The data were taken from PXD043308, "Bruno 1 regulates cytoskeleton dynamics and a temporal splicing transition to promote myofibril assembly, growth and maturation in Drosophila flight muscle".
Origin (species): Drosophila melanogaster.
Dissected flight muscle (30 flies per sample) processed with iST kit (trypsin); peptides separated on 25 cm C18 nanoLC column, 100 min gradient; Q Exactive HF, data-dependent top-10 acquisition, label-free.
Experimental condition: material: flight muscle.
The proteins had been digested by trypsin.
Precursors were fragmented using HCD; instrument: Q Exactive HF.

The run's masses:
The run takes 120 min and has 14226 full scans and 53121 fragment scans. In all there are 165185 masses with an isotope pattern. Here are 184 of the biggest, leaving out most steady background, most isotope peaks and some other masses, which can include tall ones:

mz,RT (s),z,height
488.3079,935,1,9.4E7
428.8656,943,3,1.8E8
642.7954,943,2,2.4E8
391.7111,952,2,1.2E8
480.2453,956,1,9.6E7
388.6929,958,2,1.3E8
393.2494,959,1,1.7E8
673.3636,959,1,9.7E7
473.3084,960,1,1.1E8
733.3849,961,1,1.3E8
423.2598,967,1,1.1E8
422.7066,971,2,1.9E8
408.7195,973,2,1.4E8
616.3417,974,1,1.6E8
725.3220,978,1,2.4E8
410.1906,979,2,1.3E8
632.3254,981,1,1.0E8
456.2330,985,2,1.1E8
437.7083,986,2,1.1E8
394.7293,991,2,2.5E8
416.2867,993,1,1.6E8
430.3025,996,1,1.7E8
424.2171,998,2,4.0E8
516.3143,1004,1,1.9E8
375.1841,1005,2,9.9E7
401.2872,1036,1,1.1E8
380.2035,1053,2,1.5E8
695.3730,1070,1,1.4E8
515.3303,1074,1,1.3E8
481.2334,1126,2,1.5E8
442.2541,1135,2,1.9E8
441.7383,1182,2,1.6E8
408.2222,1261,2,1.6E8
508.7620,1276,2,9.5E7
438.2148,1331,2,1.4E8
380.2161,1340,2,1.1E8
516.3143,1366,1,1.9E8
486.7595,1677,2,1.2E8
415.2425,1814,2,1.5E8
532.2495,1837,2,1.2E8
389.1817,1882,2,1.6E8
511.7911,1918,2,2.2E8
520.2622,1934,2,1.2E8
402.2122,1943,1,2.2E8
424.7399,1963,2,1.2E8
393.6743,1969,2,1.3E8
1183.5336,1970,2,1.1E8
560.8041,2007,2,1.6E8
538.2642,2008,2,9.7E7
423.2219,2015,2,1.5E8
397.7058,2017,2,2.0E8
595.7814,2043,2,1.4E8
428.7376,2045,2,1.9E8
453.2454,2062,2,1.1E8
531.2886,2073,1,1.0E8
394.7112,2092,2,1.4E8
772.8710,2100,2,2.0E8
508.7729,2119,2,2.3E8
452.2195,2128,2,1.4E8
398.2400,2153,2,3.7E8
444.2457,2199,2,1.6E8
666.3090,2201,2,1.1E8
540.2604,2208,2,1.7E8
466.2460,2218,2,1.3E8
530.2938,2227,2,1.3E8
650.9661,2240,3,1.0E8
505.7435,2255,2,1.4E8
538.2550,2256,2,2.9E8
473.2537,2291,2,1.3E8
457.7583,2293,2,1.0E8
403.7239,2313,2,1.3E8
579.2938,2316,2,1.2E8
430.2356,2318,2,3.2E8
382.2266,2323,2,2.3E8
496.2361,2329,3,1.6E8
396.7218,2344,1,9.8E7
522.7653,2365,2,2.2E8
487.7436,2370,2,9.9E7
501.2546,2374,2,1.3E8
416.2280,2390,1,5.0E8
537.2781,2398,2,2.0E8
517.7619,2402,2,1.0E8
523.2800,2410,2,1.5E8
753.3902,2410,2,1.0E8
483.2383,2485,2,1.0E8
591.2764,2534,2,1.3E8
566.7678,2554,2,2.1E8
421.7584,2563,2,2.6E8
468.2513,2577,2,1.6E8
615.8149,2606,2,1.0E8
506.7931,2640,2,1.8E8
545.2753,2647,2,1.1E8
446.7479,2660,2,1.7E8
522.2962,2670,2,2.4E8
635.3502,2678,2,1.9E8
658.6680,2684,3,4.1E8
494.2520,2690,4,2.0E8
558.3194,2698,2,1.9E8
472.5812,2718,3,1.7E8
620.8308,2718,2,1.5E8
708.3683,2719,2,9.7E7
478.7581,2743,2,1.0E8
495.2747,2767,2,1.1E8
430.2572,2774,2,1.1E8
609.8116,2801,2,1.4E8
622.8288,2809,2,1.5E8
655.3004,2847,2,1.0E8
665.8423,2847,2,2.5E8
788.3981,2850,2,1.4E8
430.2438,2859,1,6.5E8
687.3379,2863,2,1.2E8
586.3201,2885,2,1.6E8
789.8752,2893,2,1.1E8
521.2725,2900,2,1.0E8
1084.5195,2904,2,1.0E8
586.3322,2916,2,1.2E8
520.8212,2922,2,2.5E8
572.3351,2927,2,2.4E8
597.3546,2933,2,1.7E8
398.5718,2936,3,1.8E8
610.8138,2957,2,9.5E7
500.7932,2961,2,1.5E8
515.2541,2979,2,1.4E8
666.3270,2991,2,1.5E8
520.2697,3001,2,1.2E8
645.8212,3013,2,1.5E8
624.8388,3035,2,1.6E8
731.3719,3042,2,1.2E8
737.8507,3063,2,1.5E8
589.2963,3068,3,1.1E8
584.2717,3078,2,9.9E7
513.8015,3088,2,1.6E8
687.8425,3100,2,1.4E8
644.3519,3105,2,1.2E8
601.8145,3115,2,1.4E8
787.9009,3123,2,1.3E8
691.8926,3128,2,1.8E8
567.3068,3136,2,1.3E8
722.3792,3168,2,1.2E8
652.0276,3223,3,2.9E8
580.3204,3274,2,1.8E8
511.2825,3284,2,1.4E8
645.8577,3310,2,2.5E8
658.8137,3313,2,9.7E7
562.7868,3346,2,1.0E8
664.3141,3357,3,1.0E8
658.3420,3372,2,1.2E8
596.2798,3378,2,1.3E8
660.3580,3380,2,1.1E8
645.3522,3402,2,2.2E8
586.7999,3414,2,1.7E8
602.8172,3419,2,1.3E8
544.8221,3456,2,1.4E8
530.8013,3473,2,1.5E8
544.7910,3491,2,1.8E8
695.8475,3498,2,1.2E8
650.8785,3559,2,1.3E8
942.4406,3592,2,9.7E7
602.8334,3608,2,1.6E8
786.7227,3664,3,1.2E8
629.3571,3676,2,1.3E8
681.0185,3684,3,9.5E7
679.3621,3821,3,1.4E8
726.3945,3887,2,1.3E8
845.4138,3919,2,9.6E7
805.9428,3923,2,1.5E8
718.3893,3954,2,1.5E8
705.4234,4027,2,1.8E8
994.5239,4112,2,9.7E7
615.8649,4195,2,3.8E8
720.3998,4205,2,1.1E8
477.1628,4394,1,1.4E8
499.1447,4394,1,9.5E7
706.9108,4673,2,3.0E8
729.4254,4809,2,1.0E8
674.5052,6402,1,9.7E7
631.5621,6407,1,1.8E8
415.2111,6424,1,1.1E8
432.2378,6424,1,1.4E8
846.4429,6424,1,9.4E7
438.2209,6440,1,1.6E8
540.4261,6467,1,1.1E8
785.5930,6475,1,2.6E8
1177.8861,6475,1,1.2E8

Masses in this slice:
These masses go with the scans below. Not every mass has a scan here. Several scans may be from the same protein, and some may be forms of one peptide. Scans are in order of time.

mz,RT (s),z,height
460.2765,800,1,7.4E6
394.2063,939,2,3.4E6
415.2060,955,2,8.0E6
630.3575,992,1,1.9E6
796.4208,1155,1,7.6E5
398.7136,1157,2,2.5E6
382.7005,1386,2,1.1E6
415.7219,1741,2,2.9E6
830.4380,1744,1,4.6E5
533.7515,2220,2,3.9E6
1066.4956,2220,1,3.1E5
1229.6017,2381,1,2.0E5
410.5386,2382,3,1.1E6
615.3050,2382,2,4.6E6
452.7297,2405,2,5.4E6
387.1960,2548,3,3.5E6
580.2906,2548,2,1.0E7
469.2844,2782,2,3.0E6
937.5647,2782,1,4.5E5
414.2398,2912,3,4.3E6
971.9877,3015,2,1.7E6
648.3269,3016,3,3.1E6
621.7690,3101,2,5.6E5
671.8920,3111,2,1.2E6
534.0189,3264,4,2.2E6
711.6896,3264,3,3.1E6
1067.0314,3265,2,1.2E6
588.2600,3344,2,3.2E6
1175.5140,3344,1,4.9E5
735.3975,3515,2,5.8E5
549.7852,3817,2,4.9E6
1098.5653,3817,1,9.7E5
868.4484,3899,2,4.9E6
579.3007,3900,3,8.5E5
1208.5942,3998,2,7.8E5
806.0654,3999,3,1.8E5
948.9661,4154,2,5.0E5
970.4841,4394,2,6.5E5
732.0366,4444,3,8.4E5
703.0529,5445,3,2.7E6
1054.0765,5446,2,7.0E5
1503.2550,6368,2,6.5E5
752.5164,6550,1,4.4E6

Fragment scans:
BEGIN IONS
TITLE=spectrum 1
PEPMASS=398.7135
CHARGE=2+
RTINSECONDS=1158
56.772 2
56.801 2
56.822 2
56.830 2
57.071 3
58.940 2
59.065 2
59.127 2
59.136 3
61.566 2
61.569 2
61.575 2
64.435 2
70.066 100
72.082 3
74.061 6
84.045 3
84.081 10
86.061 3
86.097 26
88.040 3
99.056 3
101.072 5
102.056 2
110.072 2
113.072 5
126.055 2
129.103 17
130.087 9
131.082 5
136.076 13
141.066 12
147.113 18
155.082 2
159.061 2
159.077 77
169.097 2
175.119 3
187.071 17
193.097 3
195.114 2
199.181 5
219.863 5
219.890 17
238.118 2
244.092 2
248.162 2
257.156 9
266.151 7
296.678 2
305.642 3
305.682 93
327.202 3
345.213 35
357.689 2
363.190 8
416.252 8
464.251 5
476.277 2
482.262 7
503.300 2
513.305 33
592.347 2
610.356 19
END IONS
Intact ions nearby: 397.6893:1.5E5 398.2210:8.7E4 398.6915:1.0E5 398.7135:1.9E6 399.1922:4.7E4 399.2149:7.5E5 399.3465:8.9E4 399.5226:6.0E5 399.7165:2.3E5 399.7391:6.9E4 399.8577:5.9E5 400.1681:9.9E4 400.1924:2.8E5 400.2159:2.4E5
Annotation: 147.11 (y1), 248.16 (y2), 345.21 (y3), 416.25 (y4), 513.31 (y5), 257.16 (y5++), 610.36 (y6), 305.68 (y6++), 187.07 (b2), 129.10 (y1-H2O), 130.09 (y1-NH3), 327.20 (y3-H2O), 592.35 (y6-H2O), 296.68 (y6-H2O++), 88.04 (a1), 159.08 (a2), 169.10 (internal AP), 195.11 (internal PP), 266.15 (internal APP), 464.25 (internal PPAPT), 70.07 (Imm-P), 74.06 (Imm-T), 84.08 (Imm-K-NH3)
Sequence: DAPPAPTK
Confidence: 0.99
Runners-up: none in contention
Source protein: Staphylococcal nuclease domain-containing protein 1 (Tudor-SN, Q9W0S7)

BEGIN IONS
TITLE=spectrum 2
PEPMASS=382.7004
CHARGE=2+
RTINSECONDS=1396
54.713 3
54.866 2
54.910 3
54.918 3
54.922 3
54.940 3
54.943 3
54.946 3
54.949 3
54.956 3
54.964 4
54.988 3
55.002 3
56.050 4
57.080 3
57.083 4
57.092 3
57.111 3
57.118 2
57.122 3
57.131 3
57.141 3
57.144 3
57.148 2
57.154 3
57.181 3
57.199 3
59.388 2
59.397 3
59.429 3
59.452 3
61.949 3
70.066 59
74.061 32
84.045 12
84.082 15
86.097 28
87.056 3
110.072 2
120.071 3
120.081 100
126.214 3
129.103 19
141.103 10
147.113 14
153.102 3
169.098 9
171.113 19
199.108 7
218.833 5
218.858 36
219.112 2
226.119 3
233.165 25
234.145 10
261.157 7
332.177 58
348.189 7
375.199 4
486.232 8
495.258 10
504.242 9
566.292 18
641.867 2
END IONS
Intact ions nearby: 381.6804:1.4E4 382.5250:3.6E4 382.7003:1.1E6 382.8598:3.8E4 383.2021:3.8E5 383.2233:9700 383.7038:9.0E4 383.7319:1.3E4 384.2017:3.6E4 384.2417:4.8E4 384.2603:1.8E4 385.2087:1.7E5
Annotation: 147.11 (y1), 234.15 (y2), 348.19 (y3), 495.26 (y4), 566.29 (y5), 332.18 (y6++), 199.11 (b2), 129.10 (y1-H2O), 74.06 (a1), 171.11 (a2), 141.10 (internal PA-CO), 169.10 (internal PA), 219.11 (internal AF), 70.07 (Imm-P), 84.08 (Imm-K-NH3), 87.06 (Imm-N), 120.08 (Imm-F)
Sequence: TPAFNSK
Confidence: 0.99
Runners-up: none in contention
Source protein: Staphylococcal nuclease domain-containing protein 1 (Tudor-SN, Q9W0S7)

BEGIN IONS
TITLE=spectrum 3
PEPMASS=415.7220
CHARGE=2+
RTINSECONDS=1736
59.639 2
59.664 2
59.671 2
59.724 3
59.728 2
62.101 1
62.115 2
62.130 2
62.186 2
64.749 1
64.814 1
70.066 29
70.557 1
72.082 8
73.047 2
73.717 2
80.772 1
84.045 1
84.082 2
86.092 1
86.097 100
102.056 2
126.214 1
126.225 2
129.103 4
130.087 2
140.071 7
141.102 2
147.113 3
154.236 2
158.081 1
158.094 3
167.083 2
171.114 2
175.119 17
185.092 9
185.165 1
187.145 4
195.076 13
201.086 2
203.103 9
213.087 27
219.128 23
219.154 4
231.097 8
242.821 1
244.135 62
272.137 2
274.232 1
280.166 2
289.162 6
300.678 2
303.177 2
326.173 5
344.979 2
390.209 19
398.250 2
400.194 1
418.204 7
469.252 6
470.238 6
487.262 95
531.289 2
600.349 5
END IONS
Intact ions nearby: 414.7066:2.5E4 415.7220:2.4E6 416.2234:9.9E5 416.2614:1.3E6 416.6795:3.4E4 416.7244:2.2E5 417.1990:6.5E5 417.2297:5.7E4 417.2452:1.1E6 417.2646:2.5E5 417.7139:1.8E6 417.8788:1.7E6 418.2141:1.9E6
Annotation: 175.12 (y1), 289.16 (y2), 390.21 (y3), 487.26 (y4), 244.14 (y4++), 600.35 (y5), 300.68 (y5++), 231.10 (b2), 158.09 (y1-NH3), 272.14 (y2-NH3), 469.25 (y4-H2O), 470.24 (y4-NH3), 213.09 (b2-H2O), 326.17 (b3-H2O), 102.06 (a1), 203.10 (a2), 70.07 (Imm-P), 84.05 (Imm-E-H2O), 86.10 (Imm-L/I)
Sequence: ETLPTNR
Confidence: 0.99
Runners-up: none in contention
Source protein: Staphylococcal nuclease domain-containing protein 1 (Tudor-SN, Q9W0S7)

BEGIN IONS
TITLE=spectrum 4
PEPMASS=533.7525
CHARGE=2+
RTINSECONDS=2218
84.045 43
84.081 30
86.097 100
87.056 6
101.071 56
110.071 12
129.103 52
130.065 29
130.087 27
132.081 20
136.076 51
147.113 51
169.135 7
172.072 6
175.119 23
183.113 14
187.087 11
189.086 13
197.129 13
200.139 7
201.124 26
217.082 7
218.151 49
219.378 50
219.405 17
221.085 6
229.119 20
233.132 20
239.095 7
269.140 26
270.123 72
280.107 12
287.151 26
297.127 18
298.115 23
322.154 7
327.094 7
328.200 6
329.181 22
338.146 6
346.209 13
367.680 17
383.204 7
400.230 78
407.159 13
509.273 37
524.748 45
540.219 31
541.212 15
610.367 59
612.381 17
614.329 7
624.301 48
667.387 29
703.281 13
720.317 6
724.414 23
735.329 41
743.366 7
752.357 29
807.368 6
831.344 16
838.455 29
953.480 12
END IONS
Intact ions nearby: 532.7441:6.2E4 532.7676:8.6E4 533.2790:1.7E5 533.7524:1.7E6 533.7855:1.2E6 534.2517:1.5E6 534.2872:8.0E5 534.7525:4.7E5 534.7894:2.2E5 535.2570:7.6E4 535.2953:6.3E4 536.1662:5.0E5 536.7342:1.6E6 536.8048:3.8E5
Annotation: 147.11 (y1), 218.15 (y2), 346.21 (y3), 509.27 (y4), 624.30 (y5), 752.36 (y6), 129.10 (y1-H2O), 130.09 (y1-NH3), 200.14 (y2-H2O), 201.12 (y2-NH3), 328.20 (y3-H2O), 329.18 (y3-NH3), 735.33 (y6-NH3), 367.68 (y6-H2O++), 540.22 (b4-H2O), 703.28 (b5-H2O), 831.34 (b6-H2O), 101.07 (a1), 287.15 (a2), 524.75 (parent-H2O++), 407.16 (internal QDY), 84.05 (Imm-Q-NH3), 84.08 (Imm-K-NH3), 136.08 (Imm-Y)
Sequence: QWQDYQAK
Confidence: 0.99
Runners-up: none in contention
Source protein: Staphylococcal nuclease domain-containing protein 1 (Tudor-SN, Q9W0S7)
Probable co-eluting peptide: LDNGGPLPQR (2+), giving 175.12 (y1), 229.12 (b2), 400.23 (y3), 610.37 (y5), 667.39 (y6), 724.41 (y7), 838.46 (y8), 953.48 (y9)

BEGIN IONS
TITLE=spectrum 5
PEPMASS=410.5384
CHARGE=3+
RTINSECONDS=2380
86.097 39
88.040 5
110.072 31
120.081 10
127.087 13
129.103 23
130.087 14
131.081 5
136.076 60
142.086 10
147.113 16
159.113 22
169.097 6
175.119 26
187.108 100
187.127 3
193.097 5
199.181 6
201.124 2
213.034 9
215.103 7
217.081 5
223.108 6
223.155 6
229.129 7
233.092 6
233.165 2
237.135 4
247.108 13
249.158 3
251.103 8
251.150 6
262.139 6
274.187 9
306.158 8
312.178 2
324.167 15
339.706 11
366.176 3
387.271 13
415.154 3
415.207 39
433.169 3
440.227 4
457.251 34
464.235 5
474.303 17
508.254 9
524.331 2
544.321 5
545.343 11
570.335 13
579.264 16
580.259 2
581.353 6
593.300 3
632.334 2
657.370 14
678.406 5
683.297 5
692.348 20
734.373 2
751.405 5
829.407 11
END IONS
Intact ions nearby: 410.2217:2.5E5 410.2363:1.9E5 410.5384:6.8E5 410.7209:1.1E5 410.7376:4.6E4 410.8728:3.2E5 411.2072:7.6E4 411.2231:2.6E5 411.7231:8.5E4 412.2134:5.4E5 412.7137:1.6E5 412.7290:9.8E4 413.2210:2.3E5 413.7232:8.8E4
Annotation: 147.11 (y1), 262.14 (y2), 464.24 (y4), 579.26 (y5), 692.35 (y6), 829.41 (y7), 415.21 (y7++), 508.25 (y9++), 215.10 (b2), 129.10 (y1-H2O), 130.09 (y1-NH3), 88.04 (a1), 187.11 (a2), 217.08 (internal DT), 223.16 (internal HI-CO), 237.14 (internal VH), 251.15 (internal HI), 306.16 (internal SVH-H2O), 324.17 (internal SVH), 366.18 (internal HID), 86.10 (Imm-L/I), 110.07 (Imm-H)
Sequence: DVSVHIDTTDK
Confidence: 0.99
Runners-up: none in contention
Source protein: Staphylococcal nuclease domain-containing protein 1 (Tudor-SN, Q9W0S7)

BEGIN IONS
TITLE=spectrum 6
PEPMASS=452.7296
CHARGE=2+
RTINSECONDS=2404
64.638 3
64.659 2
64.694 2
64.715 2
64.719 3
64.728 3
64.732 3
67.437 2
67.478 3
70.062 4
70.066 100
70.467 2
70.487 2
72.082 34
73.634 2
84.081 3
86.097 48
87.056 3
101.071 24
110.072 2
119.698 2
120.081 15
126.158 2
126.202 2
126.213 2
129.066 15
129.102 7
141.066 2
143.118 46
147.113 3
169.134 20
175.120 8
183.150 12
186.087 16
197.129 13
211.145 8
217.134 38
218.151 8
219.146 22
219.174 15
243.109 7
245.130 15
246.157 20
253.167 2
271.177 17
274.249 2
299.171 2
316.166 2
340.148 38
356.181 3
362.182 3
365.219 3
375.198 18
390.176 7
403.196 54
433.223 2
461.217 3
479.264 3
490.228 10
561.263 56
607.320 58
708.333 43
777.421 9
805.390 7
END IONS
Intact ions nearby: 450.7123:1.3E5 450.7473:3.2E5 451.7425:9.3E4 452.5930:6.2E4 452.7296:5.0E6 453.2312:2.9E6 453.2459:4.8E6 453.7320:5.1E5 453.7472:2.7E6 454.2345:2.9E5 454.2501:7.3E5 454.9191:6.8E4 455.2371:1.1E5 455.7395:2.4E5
Annotation: 175.12 (y1), 246.16 (y2), 375.20 (y3), 490.23 (y4), 561.26 (y5), 708.33 (y6), 805.39 (y7), 403.20 (y7++), 197.13 (b2), 169.13 (a2), 217.13 (internal PF-CO), 245.13 (internal PF), 316.17 (internal PFA), 70.07 (Imm-P), 72.08 (Imm-V), 120.08 (Imm-F)
Sequence: VPFADEAR
Confidence: 0.99
Runners-up: none in contention
Source protein: Staphylococcal nuclease domain-containing protein 1 (Tudor-SN, Q9W0S7)
Probable co-eluting peptide: GAGIGANFAK (2+), giving 129.07 (b2), 147.11 (y1), 186.09 (b3), 218.15 (y2), 299.17 (b4), 365.22 (y3), 479.26 (y4), 607.32 (y6)

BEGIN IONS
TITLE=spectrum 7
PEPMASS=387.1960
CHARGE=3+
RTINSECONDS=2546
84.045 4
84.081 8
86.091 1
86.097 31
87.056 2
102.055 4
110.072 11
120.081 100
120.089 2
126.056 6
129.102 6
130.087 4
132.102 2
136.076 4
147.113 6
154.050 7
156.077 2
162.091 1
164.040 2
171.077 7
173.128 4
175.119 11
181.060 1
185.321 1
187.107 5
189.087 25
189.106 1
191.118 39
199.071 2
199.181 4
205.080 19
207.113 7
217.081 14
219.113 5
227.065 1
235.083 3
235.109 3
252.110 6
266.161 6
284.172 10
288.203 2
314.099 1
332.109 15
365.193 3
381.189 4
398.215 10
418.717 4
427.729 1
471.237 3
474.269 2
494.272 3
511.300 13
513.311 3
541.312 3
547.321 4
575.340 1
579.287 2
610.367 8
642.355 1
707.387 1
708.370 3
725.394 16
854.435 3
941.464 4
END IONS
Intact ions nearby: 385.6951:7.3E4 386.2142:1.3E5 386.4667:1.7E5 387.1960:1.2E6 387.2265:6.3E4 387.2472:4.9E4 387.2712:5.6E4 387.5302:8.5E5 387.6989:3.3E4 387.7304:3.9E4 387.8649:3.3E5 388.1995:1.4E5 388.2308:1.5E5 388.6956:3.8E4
Annotation: 147.11 (y1), 284.17 (y2), 398.22 (y3), 511.30 (y4), 610.37 (y5), 725.39 (y6), 854.44 (y7), 941.46 (y8), 471.24 (y8++), 219.11 (b2), 129.10 (y1-H2O), 130.09 (y1-NH3), 266.16 (y2-H2O), 494.27 (y4-NH3), 707.39 (y6-H2O), 708.37 (y6-NH3), 418.72 (y7-H2O++), 191.12 (a2), 381.19 (parent-H2O+++), 189.09 (internal SE-CO), 199.07 (internal SE-H2O), 207.11 (internal FS-CO), 217.08 (internal SE), 235.11 (internal FS), 252.11 (internal NH), 314.10 (internal SED-H2O), 332.11 (internal SED), 365.19 (internal LNH), 84.05 (Imm-E-H2O), 84.08 (Imm-K-NH3), 86.10 (Imm-L/I), 87.06 (Imm-N), 102.06 (Imm-E), 110.07 (Imm-H), 120.08 (Imm-F)
Sequence: AFSEDVLNHK
Confidence: 0.99
Runners-up: none in contention
Source protein: Staphylococcal nuclease domain-containing protein 1 (Tudor-SN, Q9W0S7)

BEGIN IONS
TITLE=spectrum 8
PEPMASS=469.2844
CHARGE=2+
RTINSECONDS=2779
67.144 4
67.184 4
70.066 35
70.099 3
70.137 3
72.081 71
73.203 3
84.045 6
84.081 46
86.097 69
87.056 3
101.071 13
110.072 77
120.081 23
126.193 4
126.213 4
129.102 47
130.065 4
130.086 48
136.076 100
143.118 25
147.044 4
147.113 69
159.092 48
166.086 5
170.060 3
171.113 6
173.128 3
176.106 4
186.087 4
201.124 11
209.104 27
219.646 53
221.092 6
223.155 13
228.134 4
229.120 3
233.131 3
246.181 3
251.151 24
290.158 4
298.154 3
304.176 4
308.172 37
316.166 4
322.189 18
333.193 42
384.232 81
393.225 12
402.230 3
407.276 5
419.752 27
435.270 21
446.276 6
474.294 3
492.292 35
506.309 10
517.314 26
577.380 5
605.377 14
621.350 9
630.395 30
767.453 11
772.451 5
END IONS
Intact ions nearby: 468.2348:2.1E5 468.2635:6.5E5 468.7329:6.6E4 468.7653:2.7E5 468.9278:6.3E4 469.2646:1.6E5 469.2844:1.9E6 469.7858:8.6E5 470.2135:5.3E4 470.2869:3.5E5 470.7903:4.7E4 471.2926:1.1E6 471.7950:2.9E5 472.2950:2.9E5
Annotation: 147.11 (y1), 333.19 (y2), 446.28 (y3), 517.31 (y4), 630.40 (y5), 767.45 (y6), 384.23 (y6++), 419.75 (y7++), 171.11 (b2), 308.17 (b3), 492.29 (b5), 605.38 (b6), 129.10 (y1-H2O), 130.09 (y1-NH3), 316.17 (y2-NH3), 290.16 (b3-H2O), 143.12 (a2), 577.38 (a6), 209.10 (internal AH), 223.16 (internal HL-CO), 251.15 (internal HL), 322.19 (internal AHL), 393.23 (internal AHLA), 435.27 (internal HLAI), 72.08 (Imm-V), 84.08 (Imm-K-NH3), 86.10 (Imm-L/I), 110.07 (Imm-H), 159.09 (Imm-W)
Sequence: VAHLAIWK
Confidence: 0.99
Runners-up: none in contention
Source protein: Staphylococcal nuclease domain-containing protein 1 (Tudor-SN, Q9W0S7)

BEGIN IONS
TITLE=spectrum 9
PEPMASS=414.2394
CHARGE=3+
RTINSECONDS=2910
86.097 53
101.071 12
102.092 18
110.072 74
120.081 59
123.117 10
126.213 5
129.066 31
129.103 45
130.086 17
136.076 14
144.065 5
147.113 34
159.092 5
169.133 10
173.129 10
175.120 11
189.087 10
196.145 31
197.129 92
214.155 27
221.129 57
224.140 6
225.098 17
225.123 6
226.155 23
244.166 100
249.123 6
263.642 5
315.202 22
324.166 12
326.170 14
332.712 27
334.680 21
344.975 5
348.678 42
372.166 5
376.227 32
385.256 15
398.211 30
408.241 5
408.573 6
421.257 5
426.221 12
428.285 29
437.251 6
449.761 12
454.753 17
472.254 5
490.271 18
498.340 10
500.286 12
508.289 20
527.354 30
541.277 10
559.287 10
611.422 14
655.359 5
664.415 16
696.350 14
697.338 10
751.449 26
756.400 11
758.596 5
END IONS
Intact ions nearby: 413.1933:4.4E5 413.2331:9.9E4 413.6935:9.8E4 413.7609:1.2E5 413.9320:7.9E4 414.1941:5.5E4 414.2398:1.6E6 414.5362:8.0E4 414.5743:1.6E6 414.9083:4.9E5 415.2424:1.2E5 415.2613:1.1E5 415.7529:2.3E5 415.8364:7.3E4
Annotation: 147.11 (y1), 244.17 (y2), 315.20 (y3), 428.29 (y4), 527.35 (y5), 664.42 (y6), 332.71 (y6++), 751.45 (y7), 376.23 (y7++), 449.76 (y8++), 500.29 (y9++), 490.27 (b4), 129.10 (y1-H2O), 130.09 (y1-NH3), 226.16 (y2-H2O), 224.14 (b2-H2O), 225.12 (b2-NH3), 326.17 (b3-NH3), 472.25 (b4-H2O), 559.29 (b5-H2O), 696.35 (b6-H2O), 697.34 (b6-NH3), 348.68 (b6-H2O++), 398.21 (b7-H2O++), 454.75 (b8-H2O++), 101.07 (a1), 214.16 (a2), 408.24 (parent-H2O+++), 221.13 (internal TF-CO), 225.10 (internal SH), 249.12 (internal TF), 324.17 (internal SHV), 372.17 (internal FSH), 421.26 (internal HVLA), 437.25 (internal SHVL), 86.10 (Imm-L/I), 110.07 (Imm-H), 120.08 (Imm-F), 408.57 (parent-H2O+++ isotope)
Sequence: QITFSHVLAPK
Confidence: 0.99
Runners-up: none in contention
Source protein: Staphylococcal nuclease domain-containing protein 1 (Tudor-SN, Q9W0S7)

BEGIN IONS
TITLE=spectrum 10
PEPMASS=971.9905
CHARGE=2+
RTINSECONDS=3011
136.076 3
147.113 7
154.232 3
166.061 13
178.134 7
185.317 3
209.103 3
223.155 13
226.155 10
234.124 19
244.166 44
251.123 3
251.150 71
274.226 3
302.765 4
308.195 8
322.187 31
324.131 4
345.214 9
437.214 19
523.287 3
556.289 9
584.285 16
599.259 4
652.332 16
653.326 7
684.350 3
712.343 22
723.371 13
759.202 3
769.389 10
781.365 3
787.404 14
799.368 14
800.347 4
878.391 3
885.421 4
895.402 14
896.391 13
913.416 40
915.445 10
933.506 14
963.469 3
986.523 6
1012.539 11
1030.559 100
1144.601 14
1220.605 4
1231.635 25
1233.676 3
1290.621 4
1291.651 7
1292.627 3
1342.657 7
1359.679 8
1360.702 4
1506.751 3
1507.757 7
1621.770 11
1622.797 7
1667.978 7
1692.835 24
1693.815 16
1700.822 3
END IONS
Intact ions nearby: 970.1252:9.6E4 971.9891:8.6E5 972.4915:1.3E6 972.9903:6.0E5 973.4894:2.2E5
Annotation: 147.11 (y1), 244.17 (y2), 345.21 (y3), 652.33 (y6), 723.37 (y7), 933.51 (y9), 1030.56 (y10), 1144.60 (y11), 1231.64 (y12), 1359.68 (y13), 1506.75 (y14), 1621.77 (y15), 1692.84 (y16), 915.45 (y17++), 251.15 (b2), 322.19 (b3), 437.21 (b4), 584.29 (b5), 712.34 (b6), 799.37 (b7), 913.42 (b8), 1220.61 (b11), 1291.65 (b12), 226.16 (y2-H2O), 1012.54 (y10-H2O), 1342.66 (y13-NH3), 781.37 (b7-H2O), 895.40 (b8-H2O), 896.39 (b8-NH3), 223.16 (a2), 556.29 (a5), 684.35 (a6), 885.42 (a8), 963.47 (parent-NH3++), 209.10 (internal HA), 308.20 (internal PPI), 324.13 (internal HAD), 523.29 (internal PPIAGS), 136.08 (Imm-Y)
Sequence: LHADFQSNPPIAGSYTPK
Confidence: 0.99
Runners-up: none in contention
Source protein: Staphylococcal nuclease domain-containing protein 1 (Tudor-SN, Q9W0S7)

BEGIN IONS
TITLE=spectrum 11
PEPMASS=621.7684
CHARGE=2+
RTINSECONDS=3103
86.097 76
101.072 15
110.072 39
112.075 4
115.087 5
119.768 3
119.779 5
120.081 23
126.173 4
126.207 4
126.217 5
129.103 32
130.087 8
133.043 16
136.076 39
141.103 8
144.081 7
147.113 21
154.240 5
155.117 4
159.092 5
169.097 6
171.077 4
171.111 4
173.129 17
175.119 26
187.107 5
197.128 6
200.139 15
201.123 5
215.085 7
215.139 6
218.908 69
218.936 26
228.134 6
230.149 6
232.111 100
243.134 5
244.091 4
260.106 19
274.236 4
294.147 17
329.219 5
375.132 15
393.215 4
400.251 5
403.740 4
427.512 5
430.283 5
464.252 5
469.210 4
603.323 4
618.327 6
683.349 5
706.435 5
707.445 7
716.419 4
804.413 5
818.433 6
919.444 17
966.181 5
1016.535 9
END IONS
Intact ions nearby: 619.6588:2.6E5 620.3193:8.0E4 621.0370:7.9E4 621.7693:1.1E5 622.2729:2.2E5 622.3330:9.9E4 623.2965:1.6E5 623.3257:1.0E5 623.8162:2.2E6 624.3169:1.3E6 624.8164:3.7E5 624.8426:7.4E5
Annotation: 147.11 (y1), 294.15 (y2), 393.22 (y3), 464.25 (y4), 260.11 (b2), 375.13 (b3), 129.10 (y1-H2O), 130.09 (y1-NH3), 230.15 (y2-CH4SO), 329.22 (y3-CH4SO), 618.33 (y6-CH4SO), 133.04 (a1), 232.11 (a2), 159.09 (Imm-W)
Sequence: C[Carbamidomethyl]VDWSMAVM[Oxidation]K
Confidence: 0.99
Runners-up: none in contention
Source protein: Staphylococcal nuclease domain-containing protein 1 (Tudor-SN, Q9W0S7)

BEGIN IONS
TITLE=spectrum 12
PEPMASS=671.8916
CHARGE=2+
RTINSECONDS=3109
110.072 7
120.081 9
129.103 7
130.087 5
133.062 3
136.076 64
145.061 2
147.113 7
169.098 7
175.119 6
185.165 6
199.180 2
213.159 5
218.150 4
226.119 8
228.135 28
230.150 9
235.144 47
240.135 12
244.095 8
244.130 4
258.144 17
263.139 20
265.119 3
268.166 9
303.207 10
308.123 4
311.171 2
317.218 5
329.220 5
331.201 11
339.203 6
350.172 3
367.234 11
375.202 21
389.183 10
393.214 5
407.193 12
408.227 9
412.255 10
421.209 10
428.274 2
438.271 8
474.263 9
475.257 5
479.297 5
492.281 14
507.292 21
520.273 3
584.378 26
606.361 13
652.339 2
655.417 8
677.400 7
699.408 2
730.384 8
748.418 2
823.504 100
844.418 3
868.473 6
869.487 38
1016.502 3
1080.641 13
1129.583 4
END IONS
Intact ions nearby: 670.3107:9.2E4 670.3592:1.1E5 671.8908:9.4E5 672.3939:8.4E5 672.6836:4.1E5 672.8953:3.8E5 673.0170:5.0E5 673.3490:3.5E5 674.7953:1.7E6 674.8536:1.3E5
Annotation: 147.11 (y1), 218.15 (y2), 317.22 (y3), 584.38 (y6), 655.42 (y7), 823.50 (y9), 412.26 (y9++), 1080.64 (y12), 263.14 (b2), 350.17 (b3), 407.19 (b4), 520.27 (b5), 129.10 (y1-H2O), 130.09 (y1-NH3), 389.18 (b4-H2O), 235.14 (a2), 492.28 (a5), 145.06 (internal SG), 169.10 (internal PA), 226.12 (internal VSG-H2O), 240.14 (internal PAA), 244.13 (internal VSG), 258.14 (internal SGI), 268.17 (internal GIP), 311.17 (internal AAPA), 339.20 (internal GIPA), 367.23 (internal PAVV), 408.23 (internal PAAPA), 438.27 (internal PAVVA), 507.29 (internal PAAPAV), 136.08 (Imm-Y)
Sequence: YVSGIPAAPAVVAK
Confidence: 0.99
Runners-up: none in contention
Source protein: Cuticle protein 16.5 (Dmel\CG13047, Q9VV18)

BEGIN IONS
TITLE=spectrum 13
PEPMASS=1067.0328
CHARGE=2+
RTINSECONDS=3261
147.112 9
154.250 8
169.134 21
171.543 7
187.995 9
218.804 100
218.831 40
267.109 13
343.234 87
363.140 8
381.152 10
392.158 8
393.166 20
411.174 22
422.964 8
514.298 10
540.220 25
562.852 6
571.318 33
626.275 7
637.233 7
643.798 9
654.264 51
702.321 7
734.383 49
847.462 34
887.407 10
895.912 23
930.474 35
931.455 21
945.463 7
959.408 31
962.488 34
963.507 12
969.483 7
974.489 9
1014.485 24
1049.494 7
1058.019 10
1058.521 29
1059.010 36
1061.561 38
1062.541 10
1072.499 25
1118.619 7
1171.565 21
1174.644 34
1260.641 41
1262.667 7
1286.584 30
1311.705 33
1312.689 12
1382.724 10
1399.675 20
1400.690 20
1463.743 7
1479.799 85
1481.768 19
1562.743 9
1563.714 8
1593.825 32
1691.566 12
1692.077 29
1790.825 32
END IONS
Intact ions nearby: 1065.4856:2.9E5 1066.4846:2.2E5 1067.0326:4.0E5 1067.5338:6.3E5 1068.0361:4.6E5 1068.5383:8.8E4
Annotation: 147.11 (y1), 343.23 (y3), 514.30 (y5), 571.32 (y6), 734.38 (y7), 847.46 (y8), 962.49 (y9), 1061.56 (y10), 1174.64 (y11), 1311.71 (y12), 1382.72 (y13), 1479.80 (y14), 1593.83 (y15), 930.47 (y17++), 411.17 (b3), 540.22 (b4), 654.26 (b5), 959.41 (b8), 1072.50 (b9), 1171.57 (b10), 1286.58 (b11), 643.80 (b11++), 1399.68 (b12), 1562.74 (b13), 1790.83 (b16), 895.91 (b16++), 945.46 (y9-NH3), 393.17 (b3-H2O), 637.23 (b5-NH3), 887.41 (b16-NH3++), 1058.02 (parent-H2O++), 1058.52 (parent-NH3++), 267.11 (internal HE), 363.14 (internal HEN-H2O), 381.15 (internal HEN), 392.16 (internal YGGN), 1400.69 (b12 isotope)
Sequence: WSHENPAHLVDIYGGNPVK
Confidence: 0.99
Runners-up: none in contention
Source protein: Staphylococcal nuclease domain-containing protein 1 (Tudor-SN, Q9W0S7)

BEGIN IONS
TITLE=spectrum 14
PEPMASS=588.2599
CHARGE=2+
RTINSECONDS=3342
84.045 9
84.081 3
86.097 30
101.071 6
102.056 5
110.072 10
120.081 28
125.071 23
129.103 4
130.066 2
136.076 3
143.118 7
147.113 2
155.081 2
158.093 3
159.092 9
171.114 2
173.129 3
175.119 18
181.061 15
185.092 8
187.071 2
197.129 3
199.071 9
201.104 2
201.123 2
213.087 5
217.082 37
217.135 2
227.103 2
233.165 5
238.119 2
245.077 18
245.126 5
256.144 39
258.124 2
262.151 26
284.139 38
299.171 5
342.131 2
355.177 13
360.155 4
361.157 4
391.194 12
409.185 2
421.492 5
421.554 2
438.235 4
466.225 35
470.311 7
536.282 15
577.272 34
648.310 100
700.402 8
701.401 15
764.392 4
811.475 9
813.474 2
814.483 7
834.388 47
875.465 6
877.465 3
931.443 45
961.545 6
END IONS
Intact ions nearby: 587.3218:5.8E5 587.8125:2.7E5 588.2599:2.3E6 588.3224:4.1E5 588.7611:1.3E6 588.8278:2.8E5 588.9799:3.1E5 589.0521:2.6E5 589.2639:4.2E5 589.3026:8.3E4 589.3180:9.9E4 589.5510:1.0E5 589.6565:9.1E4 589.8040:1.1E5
Annotation: 175.12 (y1), 262.15 (y2), 391.19 (y3), 577.27 (y4), 648.31 (y5), 834.39 (y6), 931.44 (y7), 466.23 (y7++), 245.08 (b2), 342.13 (b3), 158.09 (y1-NH3), 245.13 (y2-NH3), 409.19 (y6-NH3++), 217.08 (a2), 227.10 (internal EP), 256.14 (internal PW-CO), 258.12 (internal WA), 284.14 (internal PW), 355.18 (internal PWA), 84.05 (Imm-E-H2O), 102.06 (Imm-E), 159.09 (Imm-W)
Sequence: DEPWAWESR
Confidence: 0.99
Runners-up: none in contention
Source protein: Staphylococcal nuclease domain-containing protein 1 (Tudor-SN, Q9W0S7)

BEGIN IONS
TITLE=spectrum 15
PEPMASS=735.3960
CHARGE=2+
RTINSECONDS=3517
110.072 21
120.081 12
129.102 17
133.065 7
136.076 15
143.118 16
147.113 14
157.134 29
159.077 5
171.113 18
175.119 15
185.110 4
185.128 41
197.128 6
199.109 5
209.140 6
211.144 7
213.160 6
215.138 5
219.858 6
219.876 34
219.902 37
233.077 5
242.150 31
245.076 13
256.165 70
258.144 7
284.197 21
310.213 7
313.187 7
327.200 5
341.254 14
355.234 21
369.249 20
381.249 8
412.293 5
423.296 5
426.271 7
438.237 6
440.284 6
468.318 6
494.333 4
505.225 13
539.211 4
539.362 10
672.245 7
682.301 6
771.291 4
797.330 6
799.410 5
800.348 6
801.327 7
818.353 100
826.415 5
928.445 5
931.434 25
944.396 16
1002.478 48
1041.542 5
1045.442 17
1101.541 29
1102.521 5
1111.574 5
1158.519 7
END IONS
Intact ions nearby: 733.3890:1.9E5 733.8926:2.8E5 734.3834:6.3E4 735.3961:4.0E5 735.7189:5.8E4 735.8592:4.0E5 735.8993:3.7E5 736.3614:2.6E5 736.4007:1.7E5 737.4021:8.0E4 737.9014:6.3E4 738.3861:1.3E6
Annotation: 147.11 (y1), 505.23 (y4), 818.35 (y7), 931.43 (y8), 1002.48 (y9), 1101.54 (y10), 185.13 (b2), 256.17 (b3), 369.25 (b4), 468.32 (b5), 129.10 (y1-H2O), 800.35 (y7-H2O), 801.33 (y7-NH3), 157.13 (a2), 341.25 (a4), 143.12 (internal VA-CO), 171.11 (internal VA), 199.11 (internal PT), 211.14 (internal LP), 213.16 (internal LV), 245.08 (internal ED), 284.20 (internal ALV), 355.23 (internal ALVA), 381.25 (internal VALP), 672.25 (internal PTDNED)
Sequence: ALALVALPTDNEDK
Confidence: 0.99
Runners-up: none in contention
Source protein: Staphylococcal nuclease domain-containing protein 1 (Tudor-SN, Q9W0S7)

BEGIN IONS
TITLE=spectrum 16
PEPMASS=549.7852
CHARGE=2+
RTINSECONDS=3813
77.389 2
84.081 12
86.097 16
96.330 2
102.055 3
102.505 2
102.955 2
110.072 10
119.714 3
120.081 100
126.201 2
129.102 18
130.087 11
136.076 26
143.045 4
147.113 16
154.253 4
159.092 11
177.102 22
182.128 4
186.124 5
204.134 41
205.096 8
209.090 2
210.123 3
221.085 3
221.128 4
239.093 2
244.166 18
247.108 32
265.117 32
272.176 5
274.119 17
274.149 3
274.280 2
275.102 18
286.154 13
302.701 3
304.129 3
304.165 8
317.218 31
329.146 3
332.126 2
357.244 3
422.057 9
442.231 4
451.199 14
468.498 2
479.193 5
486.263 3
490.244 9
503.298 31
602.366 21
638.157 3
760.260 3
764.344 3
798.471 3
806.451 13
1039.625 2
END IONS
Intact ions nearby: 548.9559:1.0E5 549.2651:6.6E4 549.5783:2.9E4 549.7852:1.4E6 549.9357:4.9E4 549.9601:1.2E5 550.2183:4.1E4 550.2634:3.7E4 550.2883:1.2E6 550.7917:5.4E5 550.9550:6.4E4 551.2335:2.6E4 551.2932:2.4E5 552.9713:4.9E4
Annotation: 147.11 (y1), 204.13 (y2), 317.22 (y3), 503.30 (y4), 602.37 (y5), 806.45 (y7), 129.10 (y1-H2O), 130.09 (y1-NH3), 186.12 (y2-H2O), 275.10 (b2-H2O), 332.13 (b3-H2O), 479.19 (b4-H2O), 764.34 (b6-H2O), 102.06 (a1), 265.12 (a2), 177.10 (internal GF-CO), 205.10 (internal GF), 286.15 (internal VW), 304.17 (internal GFV), 490.24 (internal GFVW), 84.08 (Imm-K-NH3), 86.10 (Imm-L/I), 120.08 (Imm-F), 136.08 (Imm-Y), 159.09 (Imm-W)
Sequence: EYGFVWIGK
Confidence: 0.99
Runners-up: none in contention
Source protein: Staphylococcal nuclease domain-containing protein 1 (Tudor-SN, Q9W0S7)

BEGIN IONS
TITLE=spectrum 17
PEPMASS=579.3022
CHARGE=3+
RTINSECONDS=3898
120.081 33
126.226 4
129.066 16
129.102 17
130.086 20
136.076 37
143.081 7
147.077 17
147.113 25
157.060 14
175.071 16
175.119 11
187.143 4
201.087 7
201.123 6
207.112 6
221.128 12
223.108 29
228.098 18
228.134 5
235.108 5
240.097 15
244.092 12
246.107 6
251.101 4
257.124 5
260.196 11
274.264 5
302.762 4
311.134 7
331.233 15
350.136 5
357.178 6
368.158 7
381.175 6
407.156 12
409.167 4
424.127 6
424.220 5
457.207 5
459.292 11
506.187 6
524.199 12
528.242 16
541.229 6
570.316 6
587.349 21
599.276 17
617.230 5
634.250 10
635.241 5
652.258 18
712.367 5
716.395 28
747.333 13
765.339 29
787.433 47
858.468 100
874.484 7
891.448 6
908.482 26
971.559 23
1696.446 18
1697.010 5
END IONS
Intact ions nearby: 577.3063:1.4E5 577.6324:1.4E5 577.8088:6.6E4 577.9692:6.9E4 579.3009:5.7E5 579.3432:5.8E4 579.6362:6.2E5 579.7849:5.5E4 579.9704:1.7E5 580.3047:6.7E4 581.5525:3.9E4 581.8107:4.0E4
Annotation: 147.11 (y1), 260.20 (y2), 331.23 (y3), 459.29 (y4), 587.35 (y5), 716.40 (y6), 787.43 (y7), 858.47 (y8), 971.56 (y9), 175.07 (b2), 246.11 (b3), 409.17 (b4), 524.20 (b5), 652.26 (b6), 765.34 (b7), 129.10 (y1-H2O), 130.09 (y1-NH3), 570.32 (y5-NH3), 157.06 (b2-H2O), 228.10 (b3-H2O), 506.19 (b5-H2O), 634.25 (b6-H2O), 747.33 (b7-H2O), 147.08 (a2), 381.18 (a4), 143.08 (internal AA), 201.09 (internal AE), 207.11 (internal AY-CO), 235.11 (internal AY), 244.09 (internal DQ), 257.12 (internal QQ), 350.14 (internal AYD), 357.18 (internal DQL), 407.16 (internal YDQ), 457.21 (internal AEQQ), 136.08 (Imm-Y)
Sequence: SSAYDQLIAAEQQAIK
Confidence: 0.99
Runners-up: none in contention
Source protein: Staphylococcal nuclease domain-containing protein 1 (Tudor-SN, Q9W0S7)

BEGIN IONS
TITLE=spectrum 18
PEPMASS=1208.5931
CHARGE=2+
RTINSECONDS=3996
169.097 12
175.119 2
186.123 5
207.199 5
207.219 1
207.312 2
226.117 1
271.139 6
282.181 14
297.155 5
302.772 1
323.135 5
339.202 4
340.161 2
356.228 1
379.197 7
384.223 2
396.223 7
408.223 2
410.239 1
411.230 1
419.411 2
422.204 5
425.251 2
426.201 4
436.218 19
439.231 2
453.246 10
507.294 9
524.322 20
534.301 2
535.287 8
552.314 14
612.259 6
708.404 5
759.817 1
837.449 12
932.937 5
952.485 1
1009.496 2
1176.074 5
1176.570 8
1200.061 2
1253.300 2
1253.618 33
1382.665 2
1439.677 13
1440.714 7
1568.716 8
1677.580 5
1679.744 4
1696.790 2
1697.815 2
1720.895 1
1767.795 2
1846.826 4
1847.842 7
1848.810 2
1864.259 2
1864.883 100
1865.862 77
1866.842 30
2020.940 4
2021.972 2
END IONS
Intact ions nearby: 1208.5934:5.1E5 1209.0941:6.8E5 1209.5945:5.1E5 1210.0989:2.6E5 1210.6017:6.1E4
Annotation: 175.12 (y1), 708.40 (y6), 837.45 (y7), 952.49 (y8), 1009.50 (y9), 1253.62 (y11), 1382.67 (y12), 1439.68 (y13), 1568.72 (y14), 1696.79 (y15), 1767.80 (y16), 1864.88 (y17), 932.94 (y17++), 2020.94 (y19), 169.10 (b2), 282.18 (b3), 396.22 (b4), 453.25 (b5), 552.31 (b6), 1679.74 (y15-NH3), 1847.84 (y17-NH3), 379.20 (b4-NH3), 436.22 (b5-NH3), 534.30 (b6-H2O), 535.29 (b6-NH3), 425.25 (a5), 524.32 (a6), 1200.06 (parent-NH3++), 271.14 (internal NGV), 297.16 (internal PAQ), 384.22 (internal LNGV), 426.20 (internal PAQE), 612.26 (internal PAQEGE)
Sequence: PALNGVPAQEGEPFGDEALTFTR
Confidence: 0.99
Runners-up: none in contention
Source protein: Staphylococcal nuclease domain-containing protein 1 (Tudor-SN, Q9W0S7)

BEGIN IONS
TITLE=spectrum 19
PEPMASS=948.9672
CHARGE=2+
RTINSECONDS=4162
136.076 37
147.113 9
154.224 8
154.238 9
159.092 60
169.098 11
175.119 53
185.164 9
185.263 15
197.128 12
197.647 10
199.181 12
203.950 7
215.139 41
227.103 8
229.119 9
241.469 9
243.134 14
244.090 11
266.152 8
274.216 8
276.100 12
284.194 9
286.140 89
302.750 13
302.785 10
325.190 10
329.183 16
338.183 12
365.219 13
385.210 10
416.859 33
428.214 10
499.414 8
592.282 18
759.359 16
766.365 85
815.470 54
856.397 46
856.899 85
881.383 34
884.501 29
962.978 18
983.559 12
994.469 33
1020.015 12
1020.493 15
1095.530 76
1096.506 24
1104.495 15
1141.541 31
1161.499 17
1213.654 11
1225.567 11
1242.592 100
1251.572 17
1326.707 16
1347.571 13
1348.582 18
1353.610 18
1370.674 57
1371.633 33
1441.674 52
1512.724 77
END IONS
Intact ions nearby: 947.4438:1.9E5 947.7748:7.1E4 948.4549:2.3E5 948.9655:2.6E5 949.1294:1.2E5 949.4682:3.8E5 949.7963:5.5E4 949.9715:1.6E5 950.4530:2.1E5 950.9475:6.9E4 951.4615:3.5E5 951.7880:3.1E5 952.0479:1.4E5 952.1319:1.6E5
Annotation: 175.12 (y1), 338.18 (y2), 766.37 (y5), 881.38 (y6), 994.47 (y7), 1095.53 (y8), 1242.59 (y9), 1370.67 (y10), 1441.67 (y11), 1512.72 (y12), 286.14 (b3), 385.21 (b4), 1225.57 (y9-NH3), 1353.61 (y10-NH3), 197.13 (internal TL-H2O), 215.14 (internal TL), 229.12 (internal DL), 136.08 (Imm-Y), 159.09 (Imm-W)
Sequence: GDLVAAQFTLDNQWYR
Confidence: 0.99
Runners-up: none in contention
Source protein: Staphylococcal nuclease domain-containing protein 1 (Tudor-SN, Q9W0S7)

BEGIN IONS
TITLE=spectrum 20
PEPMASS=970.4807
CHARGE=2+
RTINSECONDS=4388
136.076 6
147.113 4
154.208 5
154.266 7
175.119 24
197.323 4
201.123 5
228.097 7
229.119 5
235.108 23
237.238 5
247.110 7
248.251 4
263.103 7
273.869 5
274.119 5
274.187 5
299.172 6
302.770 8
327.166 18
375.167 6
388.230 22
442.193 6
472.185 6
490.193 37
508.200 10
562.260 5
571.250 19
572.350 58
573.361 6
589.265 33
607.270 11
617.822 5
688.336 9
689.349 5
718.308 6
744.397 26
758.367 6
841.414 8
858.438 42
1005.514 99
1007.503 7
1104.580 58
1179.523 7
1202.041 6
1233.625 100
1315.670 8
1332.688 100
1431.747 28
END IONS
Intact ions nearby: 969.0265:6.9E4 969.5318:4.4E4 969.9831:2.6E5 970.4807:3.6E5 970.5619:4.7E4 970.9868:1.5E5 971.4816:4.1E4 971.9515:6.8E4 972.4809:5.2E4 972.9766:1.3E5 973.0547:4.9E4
Annotation: 175.12 (y1), 274.19 (y2), 388.23 (y3), 572.35 (y5), 744.40 (y7), 858.44 (y8), 1005.51 (y9), 1104.58 (y10), 1233.63 (y11), 1332.69 (y12), 1431.75 (y13), 263.10 (b2), 508.20 (b5), 607.27 (b6), 841.41 (y8-NH3), 1315.67 (y12-NH3), 490.19 (b5-H2O), 589.27 (b6-H2O), 688.34 (b7-H2O), 235.11 (a2), 201.12 (internal TV), 229.12 (internal VE), 299.17 (internal AIN)
Sequence: DFSGTVVEVFNGDAINVR via the M+1 peak
Confidence: 0.99
Runners-up: none in contention
Source protein: Staphylococcal nuclease domain-containing protein 1 (Tudor-SN, Q9W0S7)

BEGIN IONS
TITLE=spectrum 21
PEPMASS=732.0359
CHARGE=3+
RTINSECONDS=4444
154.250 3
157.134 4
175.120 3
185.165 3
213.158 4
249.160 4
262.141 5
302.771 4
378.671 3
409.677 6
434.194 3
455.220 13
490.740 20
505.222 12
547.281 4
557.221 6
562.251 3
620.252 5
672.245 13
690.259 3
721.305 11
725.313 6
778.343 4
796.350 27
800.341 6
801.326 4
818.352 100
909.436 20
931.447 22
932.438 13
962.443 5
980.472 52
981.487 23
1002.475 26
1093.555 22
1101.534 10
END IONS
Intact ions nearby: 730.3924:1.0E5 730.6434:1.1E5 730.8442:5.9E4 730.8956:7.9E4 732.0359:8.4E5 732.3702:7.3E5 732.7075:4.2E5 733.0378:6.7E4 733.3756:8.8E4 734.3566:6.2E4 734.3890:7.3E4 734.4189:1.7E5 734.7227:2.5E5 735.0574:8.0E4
Compared with scan 15, this peptide measures about 724.31 Da heavier. Recurring here: that scan's y4, y7, y9 and y10. Moved by the same mass: that scan's b2 to 909.44 (b8 here), b3 to 980.47 (b9 here), b4 to 1093.56 (b10 here).
Annotation: 262.14 (y2), 505.22 (y4), 620.25 (y5), 721.31 (y6), 818.35 (y7), 409.68 (y7++), 1002.48 (y9), 1101.53 (y10), 562.25 (b5), 725.31 (b6), 796.35 (b7), 909.44 (b8), 980.47 (b9), 1093.56 (b10), 800.34 (y7-H2O), 801.33 (y7-NH3), 778.34 (b7-H2O), 185.17 (internal LV-CO), 213.16 (internal LV), 557.22 (internal PTDNE), 672.25 (internal PTDNED)
Sequence: PYATEYALALVALPTDNEDK
Confidence: 0.99
Runners-up: none in contention
Source protein: Staphylococcal nuclease domain-containing protein 1 (Tudor-SN, Q9W0S7)

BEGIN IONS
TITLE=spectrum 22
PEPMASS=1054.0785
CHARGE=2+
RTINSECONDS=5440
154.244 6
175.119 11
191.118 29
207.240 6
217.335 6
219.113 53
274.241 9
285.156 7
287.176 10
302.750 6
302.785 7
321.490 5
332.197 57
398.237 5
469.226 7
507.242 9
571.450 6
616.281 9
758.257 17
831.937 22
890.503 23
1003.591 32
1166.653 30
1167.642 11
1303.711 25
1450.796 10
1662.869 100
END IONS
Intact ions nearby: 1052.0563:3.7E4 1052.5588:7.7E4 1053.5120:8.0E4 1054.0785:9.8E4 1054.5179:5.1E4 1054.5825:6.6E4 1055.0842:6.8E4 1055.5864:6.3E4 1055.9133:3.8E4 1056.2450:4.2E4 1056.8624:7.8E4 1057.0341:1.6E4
Annotation: 175.12 (y1), 890.50 (y8), 1003.59 (y9), 1166.65 (y10), 1303.71 (y11), 1450.80 (y12), 1662.87 (y14), 831.94 (y14++), 219.11 (b2), 332.20 (b3), 191.12 (a2)
Sequence: AFLLPDFHYITLMISGIR
Confidence: 0.99
Runners-up: none in contention
Source protein: Staphylococcal nuclease domain-containing protein 1 (Tudor-SN, Q9W0S7)

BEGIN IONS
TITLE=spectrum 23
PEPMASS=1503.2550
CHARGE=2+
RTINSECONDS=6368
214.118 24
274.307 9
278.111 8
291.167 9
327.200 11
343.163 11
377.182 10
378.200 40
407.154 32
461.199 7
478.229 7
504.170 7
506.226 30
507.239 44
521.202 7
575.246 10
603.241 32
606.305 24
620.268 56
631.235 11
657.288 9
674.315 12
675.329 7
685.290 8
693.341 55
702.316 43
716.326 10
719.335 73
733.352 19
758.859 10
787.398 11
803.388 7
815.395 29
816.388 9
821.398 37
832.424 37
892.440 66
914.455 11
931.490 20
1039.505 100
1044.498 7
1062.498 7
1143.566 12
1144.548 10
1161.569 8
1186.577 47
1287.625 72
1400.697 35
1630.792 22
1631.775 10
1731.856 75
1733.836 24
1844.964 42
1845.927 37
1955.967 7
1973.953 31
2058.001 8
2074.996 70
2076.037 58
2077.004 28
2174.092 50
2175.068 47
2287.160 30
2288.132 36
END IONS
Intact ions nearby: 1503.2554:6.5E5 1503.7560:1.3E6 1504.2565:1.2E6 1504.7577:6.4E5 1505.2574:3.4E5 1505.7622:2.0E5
Annotation: 291.17 (y3), 378.20 (y4), 507.24 (y5), 606.31 (y6), 693.34 (y7), 821.40 (y8), 892.44 (y9), 1039.51 (y10), 1186.58 (y11), 1287.63 (y12), 1400.70 (y13), 1630.79 (y15), 1731.86 (y16), 1973.95 (y18), 2075.00 (y19), 2174.09 (y20), 2287.16 (y21), 214.12 (b2), 377.18 (b3), 506.23 (b4), 620.27 (b5), 719.34 (b6), 832.42 (b7), 931.49 (b8), 1161.57 (b10), 675.33 (y7-H2O), 803.39 (y8-H2O), 1955.97 (y18-H2O), 2058.00 (y19-NH3), 603.24 (b5-NH3), 702.32 (b6-NH3), 815.40 (b7-NH3), 914.46 (b8-NH3), 1143.57 (b10-H2O), 1144.55 (b10-NH3), 478.23 (a4), 278.11 (internal NY), 327.20 (internal NVI), 343.16 (internal ENV), 407.15 (internal NYE), 521.20 (internal NYEN)
Sequence: VNYENVIVTEITETLTFFAQSVESGSK
Confidence: 0.99
Runners-up: none in contention
Source protein: Staphylococcal nuclease domain-containing protein 1 (Tudor-SN, Q9W0S7)

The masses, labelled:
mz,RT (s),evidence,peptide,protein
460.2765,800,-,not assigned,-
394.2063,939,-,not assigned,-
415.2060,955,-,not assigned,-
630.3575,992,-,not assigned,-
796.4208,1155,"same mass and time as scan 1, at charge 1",DAPPAPTK,Tudor-SN
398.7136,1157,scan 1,DAPPAPTK,Tudor-SN
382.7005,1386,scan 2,TPAFNSK,Tudor-SN
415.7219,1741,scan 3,ETLPTNR,Tudor-SN
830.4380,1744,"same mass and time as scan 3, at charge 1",ETLPTNR,Tudor-SN
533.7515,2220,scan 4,QWQDYQAK,Tudor-SN
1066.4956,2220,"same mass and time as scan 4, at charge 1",QWQDYQAK,Tudor-SN
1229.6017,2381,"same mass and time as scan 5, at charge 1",DVSVHIDTTDK,Tudor-SN
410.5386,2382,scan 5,DVSVHIDTTDK,Tudor-SN
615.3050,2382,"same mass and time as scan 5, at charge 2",DVSVHIDTTDK,Tudor-SN
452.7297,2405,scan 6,VPFADEAR,Tudor-SN
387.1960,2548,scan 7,AFSEDVLNHK,Tudor-SN
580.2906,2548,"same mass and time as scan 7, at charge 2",AFSEDVLNHK,Tudor-SN
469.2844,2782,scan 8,VAHLAIWK,Tudor-SN
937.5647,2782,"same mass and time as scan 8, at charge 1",VAHLAIWK,Tudor-SN
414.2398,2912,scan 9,QITFSHVLAPK,Tudor-SN
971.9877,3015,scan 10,LHADFQSNPPIAGSYTPK,Tudor-SN
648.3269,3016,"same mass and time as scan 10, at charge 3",LHADFQSNPPIAGSYTPK,Tudor-SN
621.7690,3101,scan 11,C[Carbamidomethyl]VDWSMAVM[Oxidation]K,Tudor-SN
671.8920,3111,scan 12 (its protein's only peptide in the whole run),YVSGIPAAPAVVAK,Cuticle protein 16.5 (Q9VV18) (rests on one peptide)
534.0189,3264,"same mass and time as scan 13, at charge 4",WSHENPAHLVDIYGGNPVK,Tudor-SN
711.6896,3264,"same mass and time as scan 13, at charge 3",WSHENPAHLVDIYGGNPVK,Tudor-SN
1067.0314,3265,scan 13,WSHENPAHLVDIYGGNPVK,Tudor-SN
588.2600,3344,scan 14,DEPWAWESR,Tudor-SN
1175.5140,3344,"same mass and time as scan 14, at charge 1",DEPWAWESR,Tudor-SN
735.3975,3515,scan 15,ALALVALPTDNEDK,Tudor-SN
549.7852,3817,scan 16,EYGFVWIGK,Tudor-SN
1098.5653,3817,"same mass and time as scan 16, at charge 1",EYGFVWIGK,Tudor-SN
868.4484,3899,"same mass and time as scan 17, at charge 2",SSAYDQLIAAEQQAIK,Tudor-SN
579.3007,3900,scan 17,SSAYDQLIAAEQQAIK,Tudor-SN
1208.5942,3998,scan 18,PALNGVPAQEGEPFGDEALTFTR,Tudor-SN
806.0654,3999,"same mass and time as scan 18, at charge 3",PALNGVPAQEGEPFGDEALTFTR,Tudor-SN
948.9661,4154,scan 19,GDLVAAQFTLDNQWYR,Tudor-SN
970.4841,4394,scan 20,DFSGTVVEVFNGDAINVR via the M+1 peak,Tudor-SN
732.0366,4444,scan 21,PYATEYALALVALPTDNEDK,Tudor-SN
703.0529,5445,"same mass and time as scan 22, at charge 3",AFLLPDFHYITLMISGIR,Tudor-SN
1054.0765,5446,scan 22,AFLLPDFHYITLMISGIR,Tudor-SN
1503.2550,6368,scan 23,VNYENVIVTEITETLTFFAQSVESGSK,Tudor-SN
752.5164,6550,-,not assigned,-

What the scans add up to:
- Scans 1, 2, 3, 4, 5, 6, 7, 8, 9, 10, 11, 13, 14, 15, 16, 17, 18, 19, 20, 21, 22 and 23: 22 peptides of Staphylococcal nuclease domain-containing protein 1 (Tudor-SN, Q9W0S7). These scans cover residues 16-23, 52-62, 76-84, 109-117, 180-198, 212-229, 247-254, 301-310, 330-344, 347-364, 482-497, 576-598, 605-615, 700-726, 734-751, 753-768, 790-796, 809-828, 834-843 and 906-913 of its 926 residues.